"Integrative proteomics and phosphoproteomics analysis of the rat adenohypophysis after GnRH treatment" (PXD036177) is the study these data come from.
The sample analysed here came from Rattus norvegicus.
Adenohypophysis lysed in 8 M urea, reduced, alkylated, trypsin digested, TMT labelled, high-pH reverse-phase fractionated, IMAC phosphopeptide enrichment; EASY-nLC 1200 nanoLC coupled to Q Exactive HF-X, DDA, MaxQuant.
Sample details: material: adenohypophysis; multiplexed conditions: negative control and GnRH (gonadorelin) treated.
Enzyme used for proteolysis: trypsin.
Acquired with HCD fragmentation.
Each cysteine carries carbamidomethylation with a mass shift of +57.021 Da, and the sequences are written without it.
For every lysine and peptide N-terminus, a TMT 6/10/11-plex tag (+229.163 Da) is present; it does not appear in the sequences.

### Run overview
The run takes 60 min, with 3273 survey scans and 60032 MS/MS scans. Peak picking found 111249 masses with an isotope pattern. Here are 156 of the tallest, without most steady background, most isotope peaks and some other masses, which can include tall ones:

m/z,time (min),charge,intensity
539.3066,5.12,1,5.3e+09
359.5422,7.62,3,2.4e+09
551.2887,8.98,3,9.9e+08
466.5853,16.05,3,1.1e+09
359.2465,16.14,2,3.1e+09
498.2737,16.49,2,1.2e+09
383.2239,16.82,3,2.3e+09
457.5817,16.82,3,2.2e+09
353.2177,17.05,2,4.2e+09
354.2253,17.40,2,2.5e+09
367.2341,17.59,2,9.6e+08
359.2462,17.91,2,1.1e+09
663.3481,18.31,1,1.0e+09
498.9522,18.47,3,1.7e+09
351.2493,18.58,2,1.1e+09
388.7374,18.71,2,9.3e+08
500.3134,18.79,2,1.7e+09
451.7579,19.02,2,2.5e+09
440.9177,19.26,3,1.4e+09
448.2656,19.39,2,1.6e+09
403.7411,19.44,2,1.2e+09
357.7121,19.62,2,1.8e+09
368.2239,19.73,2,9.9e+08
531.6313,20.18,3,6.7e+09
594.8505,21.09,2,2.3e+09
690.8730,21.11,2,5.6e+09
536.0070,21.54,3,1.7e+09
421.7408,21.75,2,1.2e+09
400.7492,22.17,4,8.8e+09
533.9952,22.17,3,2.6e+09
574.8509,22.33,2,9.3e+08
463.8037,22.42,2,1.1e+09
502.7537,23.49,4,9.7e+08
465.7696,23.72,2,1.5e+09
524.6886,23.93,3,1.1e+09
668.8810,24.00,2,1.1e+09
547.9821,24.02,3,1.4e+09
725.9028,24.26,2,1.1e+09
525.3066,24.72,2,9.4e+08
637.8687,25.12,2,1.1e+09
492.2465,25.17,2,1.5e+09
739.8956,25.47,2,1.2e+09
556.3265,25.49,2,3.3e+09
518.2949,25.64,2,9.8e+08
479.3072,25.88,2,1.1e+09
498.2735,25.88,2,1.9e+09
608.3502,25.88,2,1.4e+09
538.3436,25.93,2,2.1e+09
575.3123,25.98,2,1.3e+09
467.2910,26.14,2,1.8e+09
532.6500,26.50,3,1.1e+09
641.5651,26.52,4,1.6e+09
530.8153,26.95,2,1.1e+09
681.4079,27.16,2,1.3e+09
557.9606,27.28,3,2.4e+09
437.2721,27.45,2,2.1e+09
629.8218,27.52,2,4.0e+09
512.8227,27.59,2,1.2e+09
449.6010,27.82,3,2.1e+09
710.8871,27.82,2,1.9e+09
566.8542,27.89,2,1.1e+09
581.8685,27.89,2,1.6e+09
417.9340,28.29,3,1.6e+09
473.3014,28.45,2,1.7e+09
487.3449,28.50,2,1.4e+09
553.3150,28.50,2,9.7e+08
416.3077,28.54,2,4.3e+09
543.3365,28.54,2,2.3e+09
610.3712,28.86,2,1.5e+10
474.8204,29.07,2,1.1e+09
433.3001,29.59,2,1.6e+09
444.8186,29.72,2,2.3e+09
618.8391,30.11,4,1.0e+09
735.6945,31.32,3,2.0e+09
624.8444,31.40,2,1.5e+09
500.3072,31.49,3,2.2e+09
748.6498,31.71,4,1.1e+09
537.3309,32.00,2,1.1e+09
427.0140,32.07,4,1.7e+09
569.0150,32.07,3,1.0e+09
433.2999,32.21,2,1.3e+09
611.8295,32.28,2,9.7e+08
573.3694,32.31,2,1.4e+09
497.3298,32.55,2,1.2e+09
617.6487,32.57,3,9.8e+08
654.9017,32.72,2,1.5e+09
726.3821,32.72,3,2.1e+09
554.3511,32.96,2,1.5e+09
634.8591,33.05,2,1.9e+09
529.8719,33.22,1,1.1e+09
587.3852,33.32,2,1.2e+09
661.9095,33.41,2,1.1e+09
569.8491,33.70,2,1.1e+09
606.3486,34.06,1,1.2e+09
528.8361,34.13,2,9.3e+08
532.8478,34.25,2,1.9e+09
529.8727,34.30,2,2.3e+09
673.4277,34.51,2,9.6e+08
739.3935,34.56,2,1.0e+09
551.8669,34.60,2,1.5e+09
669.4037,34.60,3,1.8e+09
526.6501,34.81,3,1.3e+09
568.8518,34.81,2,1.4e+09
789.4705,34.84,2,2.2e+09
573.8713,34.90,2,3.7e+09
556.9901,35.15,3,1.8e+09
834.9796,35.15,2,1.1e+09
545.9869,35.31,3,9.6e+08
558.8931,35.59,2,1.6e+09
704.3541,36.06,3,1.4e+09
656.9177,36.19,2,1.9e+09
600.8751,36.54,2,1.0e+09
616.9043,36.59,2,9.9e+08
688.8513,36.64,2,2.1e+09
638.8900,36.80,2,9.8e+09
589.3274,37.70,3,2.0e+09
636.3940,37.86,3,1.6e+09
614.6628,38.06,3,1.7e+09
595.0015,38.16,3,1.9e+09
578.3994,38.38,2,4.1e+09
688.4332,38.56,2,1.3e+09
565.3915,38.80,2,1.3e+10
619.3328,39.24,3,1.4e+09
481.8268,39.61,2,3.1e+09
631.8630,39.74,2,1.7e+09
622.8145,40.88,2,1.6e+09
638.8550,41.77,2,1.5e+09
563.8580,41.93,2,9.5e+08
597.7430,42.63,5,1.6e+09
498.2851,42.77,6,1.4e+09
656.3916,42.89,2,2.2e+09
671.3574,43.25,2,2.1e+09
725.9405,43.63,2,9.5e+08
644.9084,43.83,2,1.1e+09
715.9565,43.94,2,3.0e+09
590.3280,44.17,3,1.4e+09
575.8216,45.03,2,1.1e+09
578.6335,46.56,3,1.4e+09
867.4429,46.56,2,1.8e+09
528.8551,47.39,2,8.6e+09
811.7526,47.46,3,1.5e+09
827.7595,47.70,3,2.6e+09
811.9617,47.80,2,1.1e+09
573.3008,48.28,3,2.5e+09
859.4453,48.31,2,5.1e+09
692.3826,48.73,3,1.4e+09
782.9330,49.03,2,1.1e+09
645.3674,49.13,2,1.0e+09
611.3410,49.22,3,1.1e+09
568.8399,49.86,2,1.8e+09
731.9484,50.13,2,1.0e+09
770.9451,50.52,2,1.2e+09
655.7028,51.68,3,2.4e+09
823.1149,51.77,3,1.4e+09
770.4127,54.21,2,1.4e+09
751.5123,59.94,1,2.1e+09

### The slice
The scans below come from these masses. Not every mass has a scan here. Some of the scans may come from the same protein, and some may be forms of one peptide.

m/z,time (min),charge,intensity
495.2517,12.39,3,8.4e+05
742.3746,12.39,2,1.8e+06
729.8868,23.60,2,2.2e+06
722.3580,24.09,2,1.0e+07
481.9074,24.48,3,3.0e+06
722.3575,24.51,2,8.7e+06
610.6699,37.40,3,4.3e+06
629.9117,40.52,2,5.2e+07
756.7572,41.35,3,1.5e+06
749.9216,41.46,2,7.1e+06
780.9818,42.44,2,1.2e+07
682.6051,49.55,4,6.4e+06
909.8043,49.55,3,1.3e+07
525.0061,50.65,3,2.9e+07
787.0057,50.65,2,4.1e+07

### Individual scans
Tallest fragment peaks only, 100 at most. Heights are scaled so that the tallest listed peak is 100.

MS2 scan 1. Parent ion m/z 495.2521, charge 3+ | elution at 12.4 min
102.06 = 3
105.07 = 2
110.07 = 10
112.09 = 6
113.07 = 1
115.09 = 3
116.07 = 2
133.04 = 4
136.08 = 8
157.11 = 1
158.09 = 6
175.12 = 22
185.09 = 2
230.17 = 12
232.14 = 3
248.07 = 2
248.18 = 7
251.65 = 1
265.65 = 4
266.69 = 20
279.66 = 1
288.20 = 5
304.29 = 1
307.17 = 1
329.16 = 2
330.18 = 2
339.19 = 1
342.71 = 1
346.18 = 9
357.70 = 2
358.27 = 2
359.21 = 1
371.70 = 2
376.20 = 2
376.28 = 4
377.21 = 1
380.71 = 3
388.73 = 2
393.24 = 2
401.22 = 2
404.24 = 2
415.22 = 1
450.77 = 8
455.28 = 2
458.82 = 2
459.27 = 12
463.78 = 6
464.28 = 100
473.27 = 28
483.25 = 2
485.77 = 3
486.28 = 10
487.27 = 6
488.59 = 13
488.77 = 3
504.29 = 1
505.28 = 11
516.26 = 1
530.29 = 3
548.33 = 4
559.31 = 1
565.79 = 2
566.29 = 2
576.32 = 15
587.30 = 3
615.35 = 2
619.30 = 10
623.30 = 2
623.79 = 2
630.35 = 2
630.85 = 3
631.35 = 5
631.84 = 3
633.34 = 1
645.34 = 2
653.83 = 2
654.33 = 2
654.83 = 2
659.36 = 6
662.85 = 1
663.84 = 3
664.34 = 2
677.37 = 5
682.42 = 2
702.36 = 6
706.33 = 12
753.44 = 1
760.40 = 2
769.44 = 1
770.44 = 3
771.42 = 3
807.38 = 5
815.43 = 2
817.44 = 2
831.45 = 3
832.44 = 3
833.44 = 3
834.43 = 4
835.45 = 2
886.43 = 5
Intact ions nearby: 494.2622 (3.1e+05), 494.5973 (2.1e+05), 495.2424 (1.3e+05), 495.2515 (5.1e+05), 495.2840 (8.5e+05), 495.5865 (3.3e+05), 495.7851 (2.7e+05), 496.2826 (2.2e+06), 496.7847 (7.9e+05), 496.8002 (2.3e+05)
Proposed peptide: SSTATTSCINGR 99%
Fragment matches: 175.12 y1; 232.14 y2; 346.18 y3; 459.27 y4; 619.30 y5; 706.33 y6; 807.38 y7; 404.24 b2; 505.28 b3; 576.32 b4; 677.37 b5; 157.11 y1-H2O; 158.09 y1-NH3; 329.16 y3-NH3; 487.27 b3-H2O; 659.36 b5-H2O; 760.40 b6-H2O; 548.33 a4; 112.09 imm. R-NH3; 133.04 imm. C(cam); 230.17 intact tag

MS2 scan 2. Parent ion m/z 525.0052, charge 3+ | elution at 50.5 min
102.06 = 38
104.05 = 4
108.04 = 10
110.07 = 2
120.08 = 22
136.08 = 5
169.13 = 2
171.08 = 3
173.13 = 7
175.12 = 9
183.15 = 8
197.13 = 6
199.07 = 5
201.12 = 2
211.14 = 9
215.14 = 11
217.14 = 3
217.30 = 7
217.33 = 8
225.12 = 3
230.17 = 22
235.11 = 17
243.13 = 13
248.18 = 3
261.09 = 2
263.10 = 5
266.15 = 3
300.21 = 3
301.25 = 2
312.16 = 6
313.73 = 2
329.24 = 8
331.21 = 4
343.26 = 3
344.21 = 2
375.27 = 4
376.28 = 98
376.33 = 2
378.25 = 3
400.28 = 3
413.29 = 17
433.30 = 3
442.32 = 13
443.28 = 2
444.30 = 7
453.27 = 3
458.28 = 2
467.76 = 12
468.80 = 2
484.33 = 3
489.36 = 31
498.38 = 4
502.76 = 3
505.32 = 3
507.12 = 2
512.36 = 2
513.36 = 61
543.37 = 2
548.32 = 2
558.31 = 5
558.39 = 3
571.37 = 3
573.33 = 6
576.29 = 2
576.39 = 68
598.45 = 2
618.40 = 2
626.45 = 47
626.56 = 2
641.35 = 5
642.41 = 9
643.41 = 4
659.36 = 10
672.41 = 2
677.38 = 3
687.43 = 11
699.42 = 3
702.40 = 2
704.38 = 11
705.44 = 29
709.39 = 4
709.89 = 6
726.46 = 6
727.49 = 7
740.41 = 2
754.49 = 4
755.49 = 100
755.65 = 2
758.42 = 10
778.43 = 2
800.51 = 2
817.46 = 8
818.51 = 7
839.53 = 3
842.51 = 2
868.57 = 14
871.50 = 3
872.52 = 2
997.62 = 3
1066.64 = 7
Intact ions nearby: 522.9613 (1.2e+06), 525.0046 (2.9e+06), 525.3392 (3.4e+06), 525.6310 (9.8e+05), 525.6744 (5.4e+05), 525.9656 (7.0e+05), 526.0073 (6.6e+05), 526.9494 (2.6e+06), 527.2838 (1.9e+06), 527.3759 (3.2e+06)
Proposed peptide: VLAIELESLK 99%
Fragment matches: 376.28 y1; 489.36 y2; 576.39 y3; 705.44 y4; 818.51 y5; 329.24 b1; 442.32 b2; 513.36 b3; 626.45 b4; 755.49 b5; 868.57 b6; 997.62 b7; 558.39 y3-H2O; 687.43 y4-H2O; 344.21 y4-H2O++; 800.51 y5-H2O; 1066.64 b8-H2O; 301.25 a1; 598.45 a4; 727.49 a5; 173.13 int. SL-CO; 201.12 int. SL; 215.14 int. IE-CO; 225.12 int. IE-H2O; 243.13 int. IE; 102.06 imm. E; 230.17 intact tag

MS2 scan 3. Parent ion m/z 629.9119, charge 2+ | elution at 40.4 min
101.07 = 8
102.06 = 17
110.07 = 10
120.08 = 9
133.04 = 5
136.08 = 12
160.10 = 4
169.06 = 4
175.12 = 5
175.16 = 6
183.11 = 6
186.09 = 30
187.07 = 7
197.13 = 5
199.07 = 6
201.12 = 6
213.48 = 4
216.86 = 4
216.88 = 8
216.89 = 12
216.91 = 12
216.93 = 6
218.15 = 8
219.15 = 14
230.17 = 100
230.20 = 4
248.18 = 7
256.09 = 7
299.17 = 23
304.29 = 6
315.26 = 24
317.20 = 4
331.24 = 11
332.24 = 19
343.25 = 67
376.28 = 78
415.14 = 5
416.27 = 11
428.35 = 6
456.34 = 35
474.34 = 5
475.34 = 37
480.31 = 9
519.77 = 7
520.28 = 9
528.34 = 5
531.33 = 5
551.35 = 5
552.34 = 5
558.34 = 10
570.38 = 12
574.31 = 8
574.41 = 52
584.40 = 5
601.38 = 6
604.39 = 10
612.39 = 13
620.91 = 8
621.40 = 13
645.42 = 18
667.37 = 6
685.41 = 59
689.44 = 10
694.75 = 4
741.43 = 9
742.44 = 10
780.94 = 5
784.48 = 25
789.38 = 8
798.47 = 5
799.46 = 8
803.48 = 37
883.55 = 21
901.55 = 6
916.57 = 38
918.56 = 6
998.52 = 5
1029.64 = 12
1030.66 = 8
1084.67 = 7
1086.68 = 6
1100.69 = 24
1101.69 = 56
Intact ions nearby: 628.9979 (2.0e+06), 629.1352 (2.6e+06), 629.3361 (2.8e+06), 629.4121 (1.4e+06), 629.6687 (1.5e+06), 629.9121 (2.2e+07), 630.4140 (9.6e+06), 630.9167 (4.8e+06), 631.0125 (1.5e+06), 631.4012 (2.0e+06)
Proposed peptide: LINDVVK 99%
Fragment matches: 376.28 y1; 475.34 y2; 574.41 y3; 689.44 y4; 803.48 y5; 916.57 y6; 343.25 b1; 456.34 b2; 570.38 b3; 685.41 b4; 784.48 b5; 883.55 b6; 315.26 a1; 428.35 a2; 620.91 prec-H2O++; 621.40 prec-NH3++; 230.17 intact tag

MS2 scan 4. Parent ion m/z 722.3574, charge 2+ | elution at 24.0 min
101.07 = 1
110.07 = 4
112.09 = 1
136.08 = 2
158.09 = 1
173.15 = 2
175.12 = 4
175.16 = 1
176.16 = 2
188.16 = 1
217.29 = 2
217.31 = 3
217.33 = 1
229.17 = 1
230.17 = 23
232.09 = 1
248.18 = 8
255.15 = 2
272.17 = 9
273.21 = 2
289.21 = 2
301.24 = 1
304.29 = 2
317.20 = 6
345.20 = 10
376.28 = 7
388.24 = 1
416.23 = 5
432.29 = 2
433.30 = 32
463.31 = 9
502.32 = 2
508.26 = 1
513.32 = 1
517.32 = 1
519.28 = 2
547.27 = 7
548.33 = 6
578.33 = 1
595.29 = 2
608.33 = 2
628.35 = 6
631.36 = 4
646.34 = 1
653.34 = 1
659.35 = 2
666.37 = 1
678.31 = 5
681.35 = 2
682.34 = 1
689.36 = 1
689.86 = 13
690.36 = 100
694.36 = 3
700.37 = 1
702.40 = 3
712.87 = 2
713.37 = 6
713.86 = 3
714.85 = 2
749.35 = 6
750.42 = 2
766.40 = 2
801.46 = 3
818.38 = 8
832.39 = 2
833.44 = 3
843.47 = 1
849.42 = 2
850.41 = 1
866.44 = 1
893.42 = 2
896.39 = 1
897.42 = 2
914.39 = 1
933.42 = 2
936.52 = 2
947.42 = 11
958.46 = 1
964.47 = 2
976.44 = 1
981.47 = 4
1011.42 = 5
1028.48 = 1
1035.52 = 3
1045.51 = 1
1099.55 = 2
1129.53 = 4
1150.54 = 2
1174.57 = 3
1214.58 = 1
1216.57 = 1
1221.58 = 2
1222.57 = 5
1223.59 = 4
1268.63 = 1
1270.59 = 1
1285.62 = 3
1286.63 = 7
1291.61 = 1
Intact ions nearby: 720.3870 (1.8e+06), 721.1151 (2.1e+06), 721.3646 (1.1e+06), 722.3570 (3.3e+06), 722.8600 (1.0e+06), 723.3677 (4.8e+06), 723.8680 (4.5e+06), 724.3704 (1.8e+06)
Proposed peptide: DAMMAM(ox)N(deam)GK 99%
Fragment matches: 376.28 y1; 433.30 y2; 548.33 y3; 766.40 y5; 1028.48 y7; 345.20 b1; 416.23 b2; 547.27 b3; 678.31 b4; 749.35 b5; 896.39 b6; 1011.42 b7; 631.36 y4-CH4SO; 702.40 y5-CH4SO; 833.44 y6-CH4SO; 1035.52 y8-CH4SO; 832.39 b6-CH4SO; 947.42 b7-CH4SO; 317.20 a1; 388.24 a2; 519.28 a3; 690.36 prec-CH4SO++; 230.17 intact tag

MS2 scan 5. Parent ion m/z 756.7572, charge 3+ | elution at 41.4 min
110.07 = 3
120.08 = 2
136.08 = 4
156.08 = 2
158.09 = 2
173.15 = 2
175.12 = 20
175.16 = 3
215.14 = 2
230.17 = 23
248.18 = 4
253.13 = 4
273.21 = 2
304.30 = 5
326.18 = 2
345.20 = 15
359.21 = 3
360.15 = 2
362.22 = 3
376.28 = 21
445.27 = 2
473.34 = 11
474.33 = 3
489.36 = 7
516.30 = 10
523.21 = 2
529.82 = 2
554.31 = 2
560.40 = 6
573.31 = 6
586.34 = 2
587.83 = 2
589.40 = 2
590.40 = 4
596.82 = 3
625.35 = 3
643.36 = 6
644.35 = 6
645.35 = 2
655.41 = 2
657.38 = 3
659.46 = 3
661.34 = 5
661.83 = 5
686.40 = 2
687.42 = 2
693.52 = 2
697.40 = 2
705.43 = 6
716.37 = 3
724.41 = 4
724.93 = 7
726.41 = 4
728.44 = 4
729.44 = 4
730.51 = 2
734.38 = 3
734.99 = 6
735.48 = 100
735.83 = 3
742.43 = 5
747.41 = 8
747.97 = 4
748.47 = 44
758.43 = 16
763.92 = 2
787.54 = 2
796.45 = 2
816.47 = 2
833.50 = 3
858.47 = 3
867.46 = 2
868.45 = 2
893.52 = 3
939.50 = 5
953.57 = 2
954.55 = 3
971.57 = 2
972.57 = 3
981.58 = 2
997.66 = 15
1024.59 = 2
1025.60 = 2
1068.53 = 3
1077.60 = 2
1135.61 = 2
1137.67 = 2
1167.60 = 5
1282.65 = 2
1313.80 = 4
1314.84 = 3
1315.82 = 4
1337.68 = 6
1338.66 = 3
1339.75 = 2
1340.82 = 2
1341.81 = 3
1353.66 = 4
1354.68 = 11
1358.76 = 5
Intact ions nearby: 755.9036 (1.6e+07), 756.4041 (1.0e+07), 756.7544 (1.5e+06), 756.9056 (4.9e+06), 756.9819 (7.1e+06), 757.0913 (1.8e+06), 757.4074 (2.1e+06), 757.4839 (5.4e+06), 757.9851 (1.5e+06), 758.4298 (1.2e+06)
Proposed peptide: ASGPLSPPTGPPSPVPTGPAVR 60%
Fragment matches: 175.12 y1; 697.40 y7; 796.45 y8; 893.52 y9; 1077.60 y11; 587.83 y12++; 763.92 y16++; 445.27 b3; 655.41 b5; 742.43 b6; 158.09 y1-NH3; 724.41 b6-H2O; 273.21 a1; 230.17 intact tag

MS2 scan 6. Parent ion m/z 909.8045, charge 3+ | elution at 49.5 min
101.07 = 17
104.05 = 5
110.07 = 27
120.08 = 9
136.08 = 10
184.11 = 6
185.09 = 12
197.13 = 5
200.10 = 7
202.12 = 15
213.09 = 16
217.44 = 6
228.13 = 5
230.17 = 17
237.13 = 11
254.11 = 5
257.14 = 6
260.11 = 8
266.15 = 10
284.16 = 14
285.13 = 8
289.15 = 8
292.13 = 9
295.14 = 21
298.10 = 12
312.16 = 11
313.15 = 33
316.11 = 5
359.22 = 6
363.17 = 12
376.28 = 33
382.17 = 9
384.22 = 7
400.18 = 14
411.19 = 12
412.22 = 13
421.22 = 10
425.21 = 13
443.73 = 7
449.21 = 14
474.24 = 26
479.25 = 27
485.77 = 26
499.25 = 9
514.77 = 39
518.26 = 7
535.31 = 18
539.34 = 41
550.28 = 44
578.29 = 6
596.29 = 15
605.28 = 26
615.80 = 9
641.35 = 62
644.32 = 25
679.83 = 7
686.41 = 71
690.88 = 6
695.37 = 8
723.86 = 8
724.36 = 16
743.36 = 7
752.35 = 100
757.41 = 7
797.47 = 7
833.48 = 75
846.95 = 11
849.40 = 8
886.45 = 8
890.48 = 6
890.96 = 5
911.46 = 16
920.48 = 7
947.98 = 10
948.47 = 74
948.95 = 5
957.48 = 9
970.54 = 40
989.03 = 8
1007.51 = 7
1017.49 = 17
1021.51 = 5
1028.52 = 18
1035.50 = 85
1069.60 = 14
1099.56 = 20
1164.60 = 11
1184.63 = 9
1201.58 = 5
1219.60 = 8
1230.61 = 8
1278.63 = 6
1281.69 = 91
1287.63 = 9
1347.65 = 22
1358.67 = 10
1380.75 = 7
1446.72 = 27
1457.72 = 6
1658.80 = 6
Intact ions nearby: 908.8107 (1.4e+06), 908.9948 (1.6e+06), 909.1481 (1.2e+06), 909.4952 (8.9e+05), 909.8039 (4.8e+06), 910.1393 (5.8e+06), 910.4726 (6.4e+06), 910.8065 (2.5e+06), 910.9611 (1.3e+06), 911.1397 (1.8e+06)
Proposed peptide: EDMFPVSPSQVPDVHFFYK 99%
Fragment matches: 376.28 y1; 539.34 y2; 686.41 y3; 833.48 y4; 970.54 y5; 485.77 y5++; 1069.60 y6; 535.31 y6++; 1184.63 y7; 1281.69 y8; 641.35 y8++; 1380.75 y9; 690.88 y9++; 846.95 y12++; 359.22 b1; 474.24 b2; 605.28 b3; 752.35 b4; 849.40 b5; 948.47 b6; 1035.50 b7; 1219.60 b9; 1347.65 b10; 1446.72 b11; 1658.80 b13; 1021.51 b16++; 1017.49 b7-H2O; 1201.58 b9-H2O; 724.36 a4; 920.48 a6; 1007.51 a7; 185.09 int. SP; 197.13 int. PV; 213.09 int. PD; 228.13 int. QV; 237.13 int. VH; 266.15 int. PVS-H2O; 284.16 int. PVS; 295.14 int. PSQ-H2O; 312.16 int. VPD; 313.15 int. PSQ; 400.18 int. SPSQ; 412.22 int. PSQV; 449.21 int. PDVH; 743.36 int. PDVHFF; 101.07 imm. Q; 104.05 imm. M; 110.07 imm. H; 120.08 imm. F; 136.08 imm. Y; 230.17 intact tag

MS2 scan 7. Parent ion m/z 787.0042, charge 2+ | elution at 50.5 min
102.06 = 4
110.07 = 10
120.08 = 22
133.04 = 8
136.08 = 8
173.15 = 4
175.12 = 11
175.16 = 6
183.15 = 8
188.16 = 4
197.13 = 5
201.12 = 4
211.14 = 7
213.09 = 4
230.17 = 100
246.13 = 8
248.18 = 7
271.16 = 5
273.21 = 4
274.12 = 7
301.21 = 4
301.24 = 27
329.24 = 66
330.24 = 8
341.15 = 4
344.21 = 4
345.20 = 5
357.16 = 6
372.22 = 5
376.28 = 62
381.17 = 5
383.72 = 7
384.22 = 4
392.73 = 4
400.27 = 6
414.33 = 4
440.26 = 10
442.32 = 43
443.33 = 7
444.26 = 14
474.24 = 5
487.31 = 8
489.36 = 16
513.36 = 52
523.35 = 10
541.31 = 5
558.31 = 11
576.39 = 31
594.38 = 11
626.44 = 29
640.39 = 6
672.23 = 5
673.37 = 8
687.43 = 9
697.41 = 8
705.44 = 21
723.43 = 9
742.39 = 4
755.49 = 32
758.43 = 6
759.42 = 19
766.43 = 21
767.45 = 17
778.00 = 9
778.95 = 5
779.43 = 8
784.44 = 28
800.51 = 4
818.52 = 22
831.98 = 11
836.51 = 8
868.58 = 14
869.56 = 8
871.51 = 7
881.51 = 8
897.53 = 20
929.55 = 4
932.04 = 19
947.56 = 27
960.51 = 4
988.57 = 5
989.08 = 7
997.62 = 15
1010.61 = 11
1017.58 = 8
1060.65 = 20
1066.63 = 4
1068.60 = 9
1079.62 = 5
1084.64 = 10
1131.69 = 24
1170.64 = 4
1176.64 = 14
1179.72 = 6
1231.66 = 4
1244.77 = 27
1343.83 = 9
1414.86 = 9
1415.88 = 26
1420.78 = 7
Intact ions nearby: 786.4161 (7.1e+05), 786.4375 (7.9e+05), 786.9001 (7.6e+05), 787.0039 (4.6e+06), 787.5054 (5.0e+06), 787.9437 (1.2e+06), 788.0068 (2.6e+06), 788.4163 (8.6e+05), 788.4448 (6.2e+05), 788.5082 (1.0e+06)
The same neutral mass as scan 2, at another charge and at about the same time. Shared peaks include scan 2's b5, b6, b7, y1, y2, y3, y4 and y5.
Proposed peptide: VLAIELESLK 99%
Fragment matches: 376.28 y1; 489.36 y2; 576.39 y3; 705.44 y4; 818.52 y5; 947.56 y6; 1060.65 y7; 1131.69 y8; 1244.77 y9; 329.24 b1; 442.32 b2; 513.36 b3; 626.44 b4; 755.49 b5; 868.58 b6; 997.62 b7; 1084.64 b8; 800.51 y5-H2O; 929.55 y6-H2O; 1066.63 b8-H2O; 1179.72 b9-H2O; 301.24 a1; 414.33 a2; 778.00 prec-H2O++; 201.12 int. SL; 102.06 imm. E; 230.17 intact tag
Looks chimeric with: DVPVGSIICITVEKPQDIEAFK/4 at m/z 787.20, with 523.35 y2; 594.38 y3; 640.39 b4; 697.41 b5; 723.43 y4; 784.44 b6; 836.51 y5; 897.53 b7; 1010.61 b8; 1170.64 b9

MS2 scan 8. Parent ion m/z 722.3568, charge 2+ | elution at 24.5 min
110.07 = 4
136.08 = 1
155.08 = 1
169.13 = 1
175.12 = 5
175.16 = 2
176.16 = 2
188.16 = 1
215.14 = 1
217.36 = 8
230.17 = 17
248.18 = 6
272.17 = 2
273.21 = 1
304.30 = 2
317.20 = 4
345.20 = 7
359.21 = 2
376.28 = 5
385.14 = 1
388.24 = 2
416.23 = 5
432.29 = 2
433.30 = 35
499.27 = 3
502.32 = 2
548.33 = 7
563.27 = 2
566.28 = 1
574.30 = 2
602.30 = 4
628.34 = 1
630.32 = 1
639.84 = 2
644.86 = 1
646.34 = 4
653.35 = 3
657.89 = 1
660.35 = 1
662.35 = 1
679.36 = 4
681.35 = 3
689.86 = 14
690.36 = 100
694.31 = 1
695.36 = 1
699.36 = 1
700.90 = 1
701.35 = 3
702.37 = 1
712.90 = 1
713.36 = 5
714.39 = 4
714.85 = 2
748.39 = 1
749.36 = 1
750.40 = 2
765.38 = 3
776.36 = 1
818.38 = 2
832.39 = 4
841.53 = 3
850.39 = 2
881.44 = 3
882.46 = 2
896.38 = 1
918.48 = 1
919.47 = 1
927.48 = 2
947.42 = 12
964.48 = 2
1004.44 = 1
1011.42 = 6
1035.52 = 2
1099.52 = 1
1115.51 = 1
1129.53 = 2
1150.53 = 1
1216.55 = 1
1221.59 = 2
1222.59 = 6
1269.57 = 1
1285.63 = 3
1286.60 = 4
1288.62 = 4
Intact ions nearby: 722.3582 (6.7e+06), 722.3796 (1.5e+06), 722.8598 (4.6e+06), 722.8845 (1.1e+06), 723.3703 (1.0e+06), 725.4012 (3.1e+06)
Same precursor as scan 4. A modification may sit on another residue here, which would move the fragments between the two sites. Recurring here: scan 4's b1, b2, b6, b7, y1, y2 and y3.
Proposed peptide: DAM(ox)MAMN(deam)GK 98%
Fragment matches: 376.28 y1; 433.30 y2; 548.33 y3; 679.36 y4; 750.40 y5; 881.44 y6; 1099.52 y8; 345.20 b1; 416.23 b2; 563.27 b3; 694.31 b4; 896.38 b6; 1011.42 b7; 662.35 y4-NH3; 964.48 y7-CH4SO; 1035.52 y8-CH4SO; 499.27 b3-CH4SO; 701.35 b5-CH4SO; 832.39 b6-CH4SO; 947.42 b7-CH4SO; 1004.44 b8-CH4SO; 317.20 a1; 388.24 a2; 690.36 prec-CH4SO++; 713.36 prec-H2O++; 230.17 intact tag

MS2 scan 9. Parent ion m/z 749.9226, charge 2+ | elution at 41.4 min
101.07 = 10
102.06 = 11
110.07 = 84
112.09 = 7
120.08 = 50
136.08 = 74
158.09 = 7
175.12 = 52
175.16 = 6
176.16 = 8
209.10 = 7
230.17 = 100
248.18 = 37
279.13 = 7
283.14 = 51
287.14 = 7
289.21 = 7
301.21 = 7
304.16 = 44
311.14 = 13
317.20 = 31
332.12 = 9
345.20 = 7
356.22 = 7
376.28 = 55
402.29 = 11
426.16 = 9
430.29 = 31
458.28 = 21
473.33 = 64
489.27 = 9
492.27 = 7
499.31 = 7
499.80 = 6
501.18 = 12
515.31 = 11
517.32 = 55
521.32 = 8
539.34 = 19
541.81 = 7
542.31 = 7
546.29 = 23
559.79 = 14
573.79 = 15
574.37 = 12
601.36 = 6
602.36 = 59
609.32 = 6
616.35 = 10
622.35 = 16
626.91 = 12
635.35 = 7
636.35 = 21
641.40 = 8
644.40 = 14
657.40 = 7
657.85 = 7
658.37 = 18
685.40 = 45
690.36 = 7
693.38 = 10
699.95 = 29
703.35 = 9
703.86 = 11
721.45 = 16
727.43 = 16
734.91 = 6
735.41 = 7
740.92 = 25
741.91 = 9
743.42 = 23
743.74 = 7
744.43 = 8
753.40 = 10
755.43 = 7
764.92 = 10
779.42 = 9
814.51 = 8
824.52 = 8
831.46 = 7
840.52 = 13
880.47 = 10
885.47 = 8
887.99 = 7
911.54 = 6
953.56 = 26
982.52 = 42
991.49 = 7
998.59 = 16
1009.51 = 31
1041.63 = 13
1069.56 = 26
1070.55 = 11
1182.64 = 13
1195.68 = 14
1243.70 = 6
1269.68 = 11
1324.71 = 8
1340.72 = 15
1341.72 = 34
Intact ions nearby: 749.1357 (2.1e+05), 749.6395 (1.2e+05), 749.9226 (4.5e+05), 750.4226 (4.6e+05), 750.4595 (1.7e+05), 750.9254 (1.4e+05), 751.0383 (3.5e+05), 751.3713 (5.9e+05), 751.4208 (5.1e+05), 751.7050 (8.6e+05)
Proposed peptide: SLSPPLELEER 99%
Fragment matches: 175.12 y1; 304.16 y2; 546.29 y4; 885.47 y7; 982.52 y8; 1069.56 y9; 1182.64 y10; 317.20 b1; 430.29 b2; 517.32 b3; 824.52 b6; 953.56 b7; 1195.68 b9; 158.09 y1-NH3; 287.14 y2-NH3; 499.31 b3-H2O; 289.21 a1; 402.29 a2; 740.92 prec-H2O++; 102.06 imm. E; 112.09 imm. R-NH3; 230.17 intact tag

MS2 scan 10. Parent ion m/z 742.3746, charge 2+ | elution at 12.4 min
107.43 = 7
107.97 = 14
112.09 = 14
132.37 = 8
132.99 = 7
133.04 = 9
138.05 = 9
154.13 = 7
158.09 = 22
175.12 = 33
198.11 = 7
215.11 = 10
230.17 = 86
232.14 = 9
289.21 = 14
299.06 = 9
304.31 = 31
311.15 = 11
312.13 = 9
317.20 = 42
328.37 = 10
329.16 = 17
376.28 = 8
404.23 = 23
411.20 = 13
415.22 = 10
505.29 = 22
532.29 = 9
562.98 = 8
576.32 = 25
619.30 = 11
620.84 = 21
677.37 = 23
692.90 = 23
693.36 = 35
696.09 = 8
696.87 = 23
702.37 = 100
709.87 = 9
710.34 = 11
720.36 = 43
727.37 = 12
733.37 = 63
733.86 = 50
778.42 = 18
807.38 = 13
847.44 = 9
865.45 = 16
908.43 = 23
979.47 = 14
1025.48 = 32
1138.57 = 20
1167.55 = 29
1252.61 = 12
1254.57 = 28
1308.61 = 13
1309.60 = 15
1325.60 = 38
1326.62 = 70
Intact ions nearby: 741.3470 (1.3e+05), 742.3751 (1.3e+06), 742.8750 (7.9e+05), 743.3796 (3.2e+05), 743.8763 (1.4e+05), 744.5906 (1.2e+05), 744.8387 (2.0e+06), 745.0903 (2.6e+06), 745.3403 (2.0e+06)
The same neutral mass as scan 1, in a different charge state and at about the same time. Shared peaks include that scan's b2, b3, b4, b5, y1, y2, y5 and y7.
Proposed peptide: SSTATTSCINGR 99%
Fragment matches: 175.12 y1; 232.14 y2; 619.30 y5; 807.38 y7; 908.43 y8; 979.47 y9; 1167.55 y11; 317.20 b1; 404.23 b2; 505.29 b3; 576.32 b4; 677.37 b5; 778.42 b6; 865.45 b7; 1025.48 b8; 1138.57 b9; 1252.61 b10; 158.09 y1-NH3; 215.11 y2-NH3; 329.16 y3-NH3; 847.44 b7-H2O; 289.21 a1; 733.37 prec-H2O++; 733.86 prec-NH3++; 112.09 imm. R-NH3; 133.04 imm. C(cam); 230.17 intact tag

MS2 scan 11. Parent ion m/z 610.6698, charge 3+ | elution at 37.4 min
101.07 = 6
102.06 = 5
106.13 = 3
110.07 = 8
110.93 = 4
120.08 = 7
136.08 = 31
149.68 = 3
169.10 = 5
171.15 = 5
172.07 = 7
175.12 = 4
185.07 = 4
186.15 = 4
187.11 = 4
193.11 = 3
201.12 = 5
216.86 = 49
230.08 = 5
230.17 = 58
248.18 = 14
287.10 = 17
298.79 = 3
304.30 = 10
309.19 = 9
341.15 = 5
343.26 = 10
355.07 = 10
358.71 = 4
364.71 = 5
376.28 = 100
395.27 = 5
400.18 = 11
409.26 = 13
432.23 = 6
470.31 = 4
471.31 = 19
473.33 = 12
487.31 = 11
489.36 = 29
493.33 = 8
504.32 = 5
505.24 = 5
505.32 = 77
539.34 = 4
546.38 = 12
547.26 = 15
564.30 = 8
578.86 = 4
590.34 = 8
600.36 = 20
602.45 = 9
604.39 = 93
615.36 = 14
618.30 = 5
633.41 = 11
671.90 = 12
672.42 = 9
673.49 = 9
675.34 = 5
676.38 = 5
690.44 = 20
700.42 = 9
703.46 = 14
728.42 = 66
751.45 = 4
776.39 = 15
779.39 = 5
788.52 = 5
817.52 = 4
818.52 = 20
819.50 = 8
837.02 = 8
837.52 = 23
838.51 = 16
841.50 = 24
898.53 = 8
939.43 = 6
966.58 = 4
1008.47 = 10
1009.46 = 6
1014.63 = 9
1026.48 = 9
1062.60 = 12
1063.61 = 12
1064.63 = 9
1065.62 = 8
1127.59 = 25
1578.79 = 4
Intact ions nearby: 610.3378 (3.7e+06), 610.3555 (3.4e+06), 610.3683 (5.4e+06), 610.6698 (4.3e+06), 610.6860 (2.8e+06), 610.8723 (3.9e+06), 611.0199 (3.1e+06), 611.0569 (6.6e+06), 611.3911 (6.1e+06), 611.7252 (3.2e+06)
Proposed peptide: CVEGTYSLGSGIK with an M+1 precursor 99%
Fragment matches: 376.28 y1; 489.36 y2; 546.38 y3; 633.41 y4; 690.44 y5; 618.30 b3; 675.34 b4; 776.39 b5; 939.43 b6; 1026.48 b7; 672.42 y5-H2O; 1008.47 b7-H2O; 102.06 imm. E; 136.08 imm. Y; 230.17 intact tag

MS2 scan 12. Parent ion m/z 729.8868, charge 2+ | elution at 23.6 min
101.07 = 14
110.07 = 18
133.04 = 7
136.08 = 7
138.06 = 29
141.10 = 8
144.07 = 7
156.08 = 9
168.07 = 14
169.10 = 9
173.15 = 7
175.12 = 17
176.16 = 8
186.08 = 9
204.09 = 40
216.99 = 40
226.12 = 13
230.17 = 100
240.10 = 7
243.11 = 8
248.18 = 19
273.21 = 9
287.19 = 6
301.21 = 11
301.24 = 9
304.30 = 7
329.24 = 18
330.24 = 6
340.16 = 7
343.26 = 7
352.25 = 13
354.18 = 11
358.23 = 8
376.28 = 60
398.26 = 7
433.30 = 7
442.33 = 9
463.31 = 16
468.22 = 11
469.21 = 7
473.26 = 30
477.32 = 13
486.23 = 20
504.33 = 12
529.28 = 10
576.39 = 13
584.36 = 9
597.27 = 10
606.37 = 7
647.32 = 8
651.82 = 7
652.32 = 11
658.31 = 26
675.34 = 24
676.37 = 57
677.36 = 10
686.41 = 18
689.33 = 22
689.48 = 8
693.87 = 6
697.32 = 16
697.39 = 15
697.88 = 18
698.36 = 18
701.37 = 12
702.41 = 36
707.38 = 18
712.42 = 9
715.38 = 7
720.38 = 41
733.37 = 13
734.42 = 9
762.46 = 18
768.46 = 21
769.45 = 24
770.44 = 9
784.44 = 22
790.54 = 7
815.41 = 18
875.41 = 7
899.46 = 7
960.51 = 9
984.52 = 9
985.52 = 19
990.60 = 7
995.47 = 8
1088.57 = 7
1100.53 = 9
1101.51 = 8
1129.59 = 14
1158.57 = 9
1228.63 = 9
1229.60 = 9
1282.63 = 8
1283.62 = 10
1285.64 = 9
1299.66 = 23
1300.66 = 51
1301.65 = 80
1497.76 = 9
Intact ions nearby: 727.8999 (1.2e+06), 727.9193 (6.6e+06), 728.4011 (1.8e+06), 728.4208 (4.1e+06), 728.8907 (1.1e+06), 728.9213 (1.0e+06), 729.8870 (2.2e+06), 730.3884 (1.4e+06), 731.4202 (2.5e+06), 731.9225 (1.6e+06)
Proposed peptide: unassigned

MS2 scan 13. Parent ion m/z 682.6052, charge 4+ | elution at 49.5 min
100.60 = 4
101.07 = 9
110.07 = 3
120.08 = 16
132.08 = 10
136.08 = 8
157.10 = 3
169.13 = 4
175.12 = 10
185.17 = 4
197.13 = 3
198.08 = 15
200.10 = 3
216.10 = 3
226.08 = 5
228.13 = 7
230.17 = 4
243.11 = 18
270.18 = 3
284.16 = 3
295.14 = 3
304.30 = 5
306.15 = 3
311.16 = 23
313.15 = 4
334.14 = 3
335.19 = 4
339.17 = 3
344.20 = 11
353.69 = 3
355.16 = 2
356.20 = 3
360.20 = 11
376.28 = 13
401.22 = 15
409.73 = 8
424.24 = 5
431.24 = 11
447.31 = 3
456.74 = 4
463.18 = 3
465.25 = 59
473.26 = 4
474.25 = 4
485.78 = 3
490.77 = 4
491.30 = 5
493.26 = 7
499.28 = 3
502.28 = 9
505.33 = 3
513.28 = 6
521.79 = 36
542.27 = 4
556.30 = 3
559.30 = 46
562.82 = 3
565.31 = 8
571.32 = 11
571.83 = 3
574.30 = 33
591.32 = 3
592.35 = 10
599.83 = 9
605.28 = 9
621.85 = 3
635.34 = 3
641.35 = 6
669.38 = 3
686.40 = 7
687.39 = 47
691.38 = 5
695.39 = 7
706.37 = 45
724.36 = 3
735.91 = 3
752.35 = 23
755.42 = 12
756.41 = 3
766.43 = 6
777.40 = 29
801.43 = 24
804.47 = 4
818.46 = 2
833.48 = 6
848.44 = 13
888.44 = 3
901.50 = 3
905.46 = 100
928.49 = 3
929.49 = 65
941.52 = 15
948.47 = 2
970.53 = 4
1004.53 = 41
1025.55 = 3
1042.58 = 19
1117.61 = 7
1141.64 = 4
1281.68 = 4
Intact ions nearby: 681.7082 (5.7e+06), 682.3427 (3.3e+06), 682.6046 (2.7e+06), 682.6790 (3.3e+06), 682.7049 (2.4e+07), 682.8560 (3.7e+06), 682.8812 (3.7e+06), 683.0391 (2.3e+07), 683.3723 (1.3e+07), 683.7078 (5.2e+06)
Same neutral mass as scan 6, at another charge and at about the same time. Shared peaks include scan 6's b6, y1, y3, y4, y5, y5++, y8 and y8++.
Proposed peptide: EDMFPVSPSQVPDVHFFYK 90%
Fragment matches: 376.28 y1; 686.40 y3; 833.48 y4; 970.53 y5; 485.78 y5++; 1281.68 y8; 641.35 y8++; 474.25 b2; 605.28 b3; 752.35 b4; 948.47 b6; 669.38 y3-NH3; 335.19 y3-NH3++; 724.36 a4; 101.07 imm. Q; 110.07 imm. H; 120.08 imm. F; 136.08 imm. Y; 230.17 intact tag
Looks chimeric with: ENTLNQLVGAAFGAAGQR/3 at m/z 682.71, with 175.12 y1; 360.20 y3; 431.24 y4; 473.26 b2; 502.28 y5; 559.30 y6; 574.30 b3; 687.39 b4; 706.37 y7; 777.40 y8; 801.43 b5; 848.44 y9; 905.46 y10; 929.49 b6; 1004.53 y11; 1042.58 b7; 1117.61 y12; 1141.64 b8

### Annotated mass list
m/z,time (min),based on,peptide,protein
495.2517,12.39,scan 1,SSTATTSCINGR,Elapor2
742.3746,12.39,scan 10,SSTATTSCINGR,Elapor2
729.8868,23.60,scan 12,not assigned,-
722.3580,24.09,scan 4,DAMMAM(ox)N(deam)GK,Cirbp
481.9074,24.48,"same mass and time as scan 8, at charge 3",DAM(ox)MAMN(deam)GK,Cirbp
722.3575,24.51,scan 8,DAM(ox)MAMN(deam)GK,Cirbp
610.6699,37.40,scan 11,CVEGTYSLGSGIK with an M+1 precursor,Elapor2
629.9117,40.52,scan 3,LINDVVK,Elapor2
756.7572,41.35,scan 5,ASGPLSPPTGPPSPVPTGPAVR (uncertain),"Tsc2, if the peptide is right"
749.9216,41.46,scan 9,SLSPPLELEER,Tsc2
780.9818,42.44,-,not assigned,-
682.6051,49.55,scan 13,EDMFPVSPSQVPDVHFFYK,Elapor2
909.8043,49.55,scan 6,EDMFPVSPSQVPDVHFFYK,Elapor2
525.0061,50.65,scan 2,VLAIELESLK,Shtn1
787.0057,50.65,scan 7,VLAIELESLK,Shtn1

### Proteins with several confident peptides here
- Scans 1, 3, 6, 10, 11 and 13: 4 peptides of Similar to RIKEN cDNA 9330182L06 (Predicted), isoform CRA_a (Elapor2, A6K224). These scans cover residues 122-134, 580-586 and 799-829 of its 1027 residues.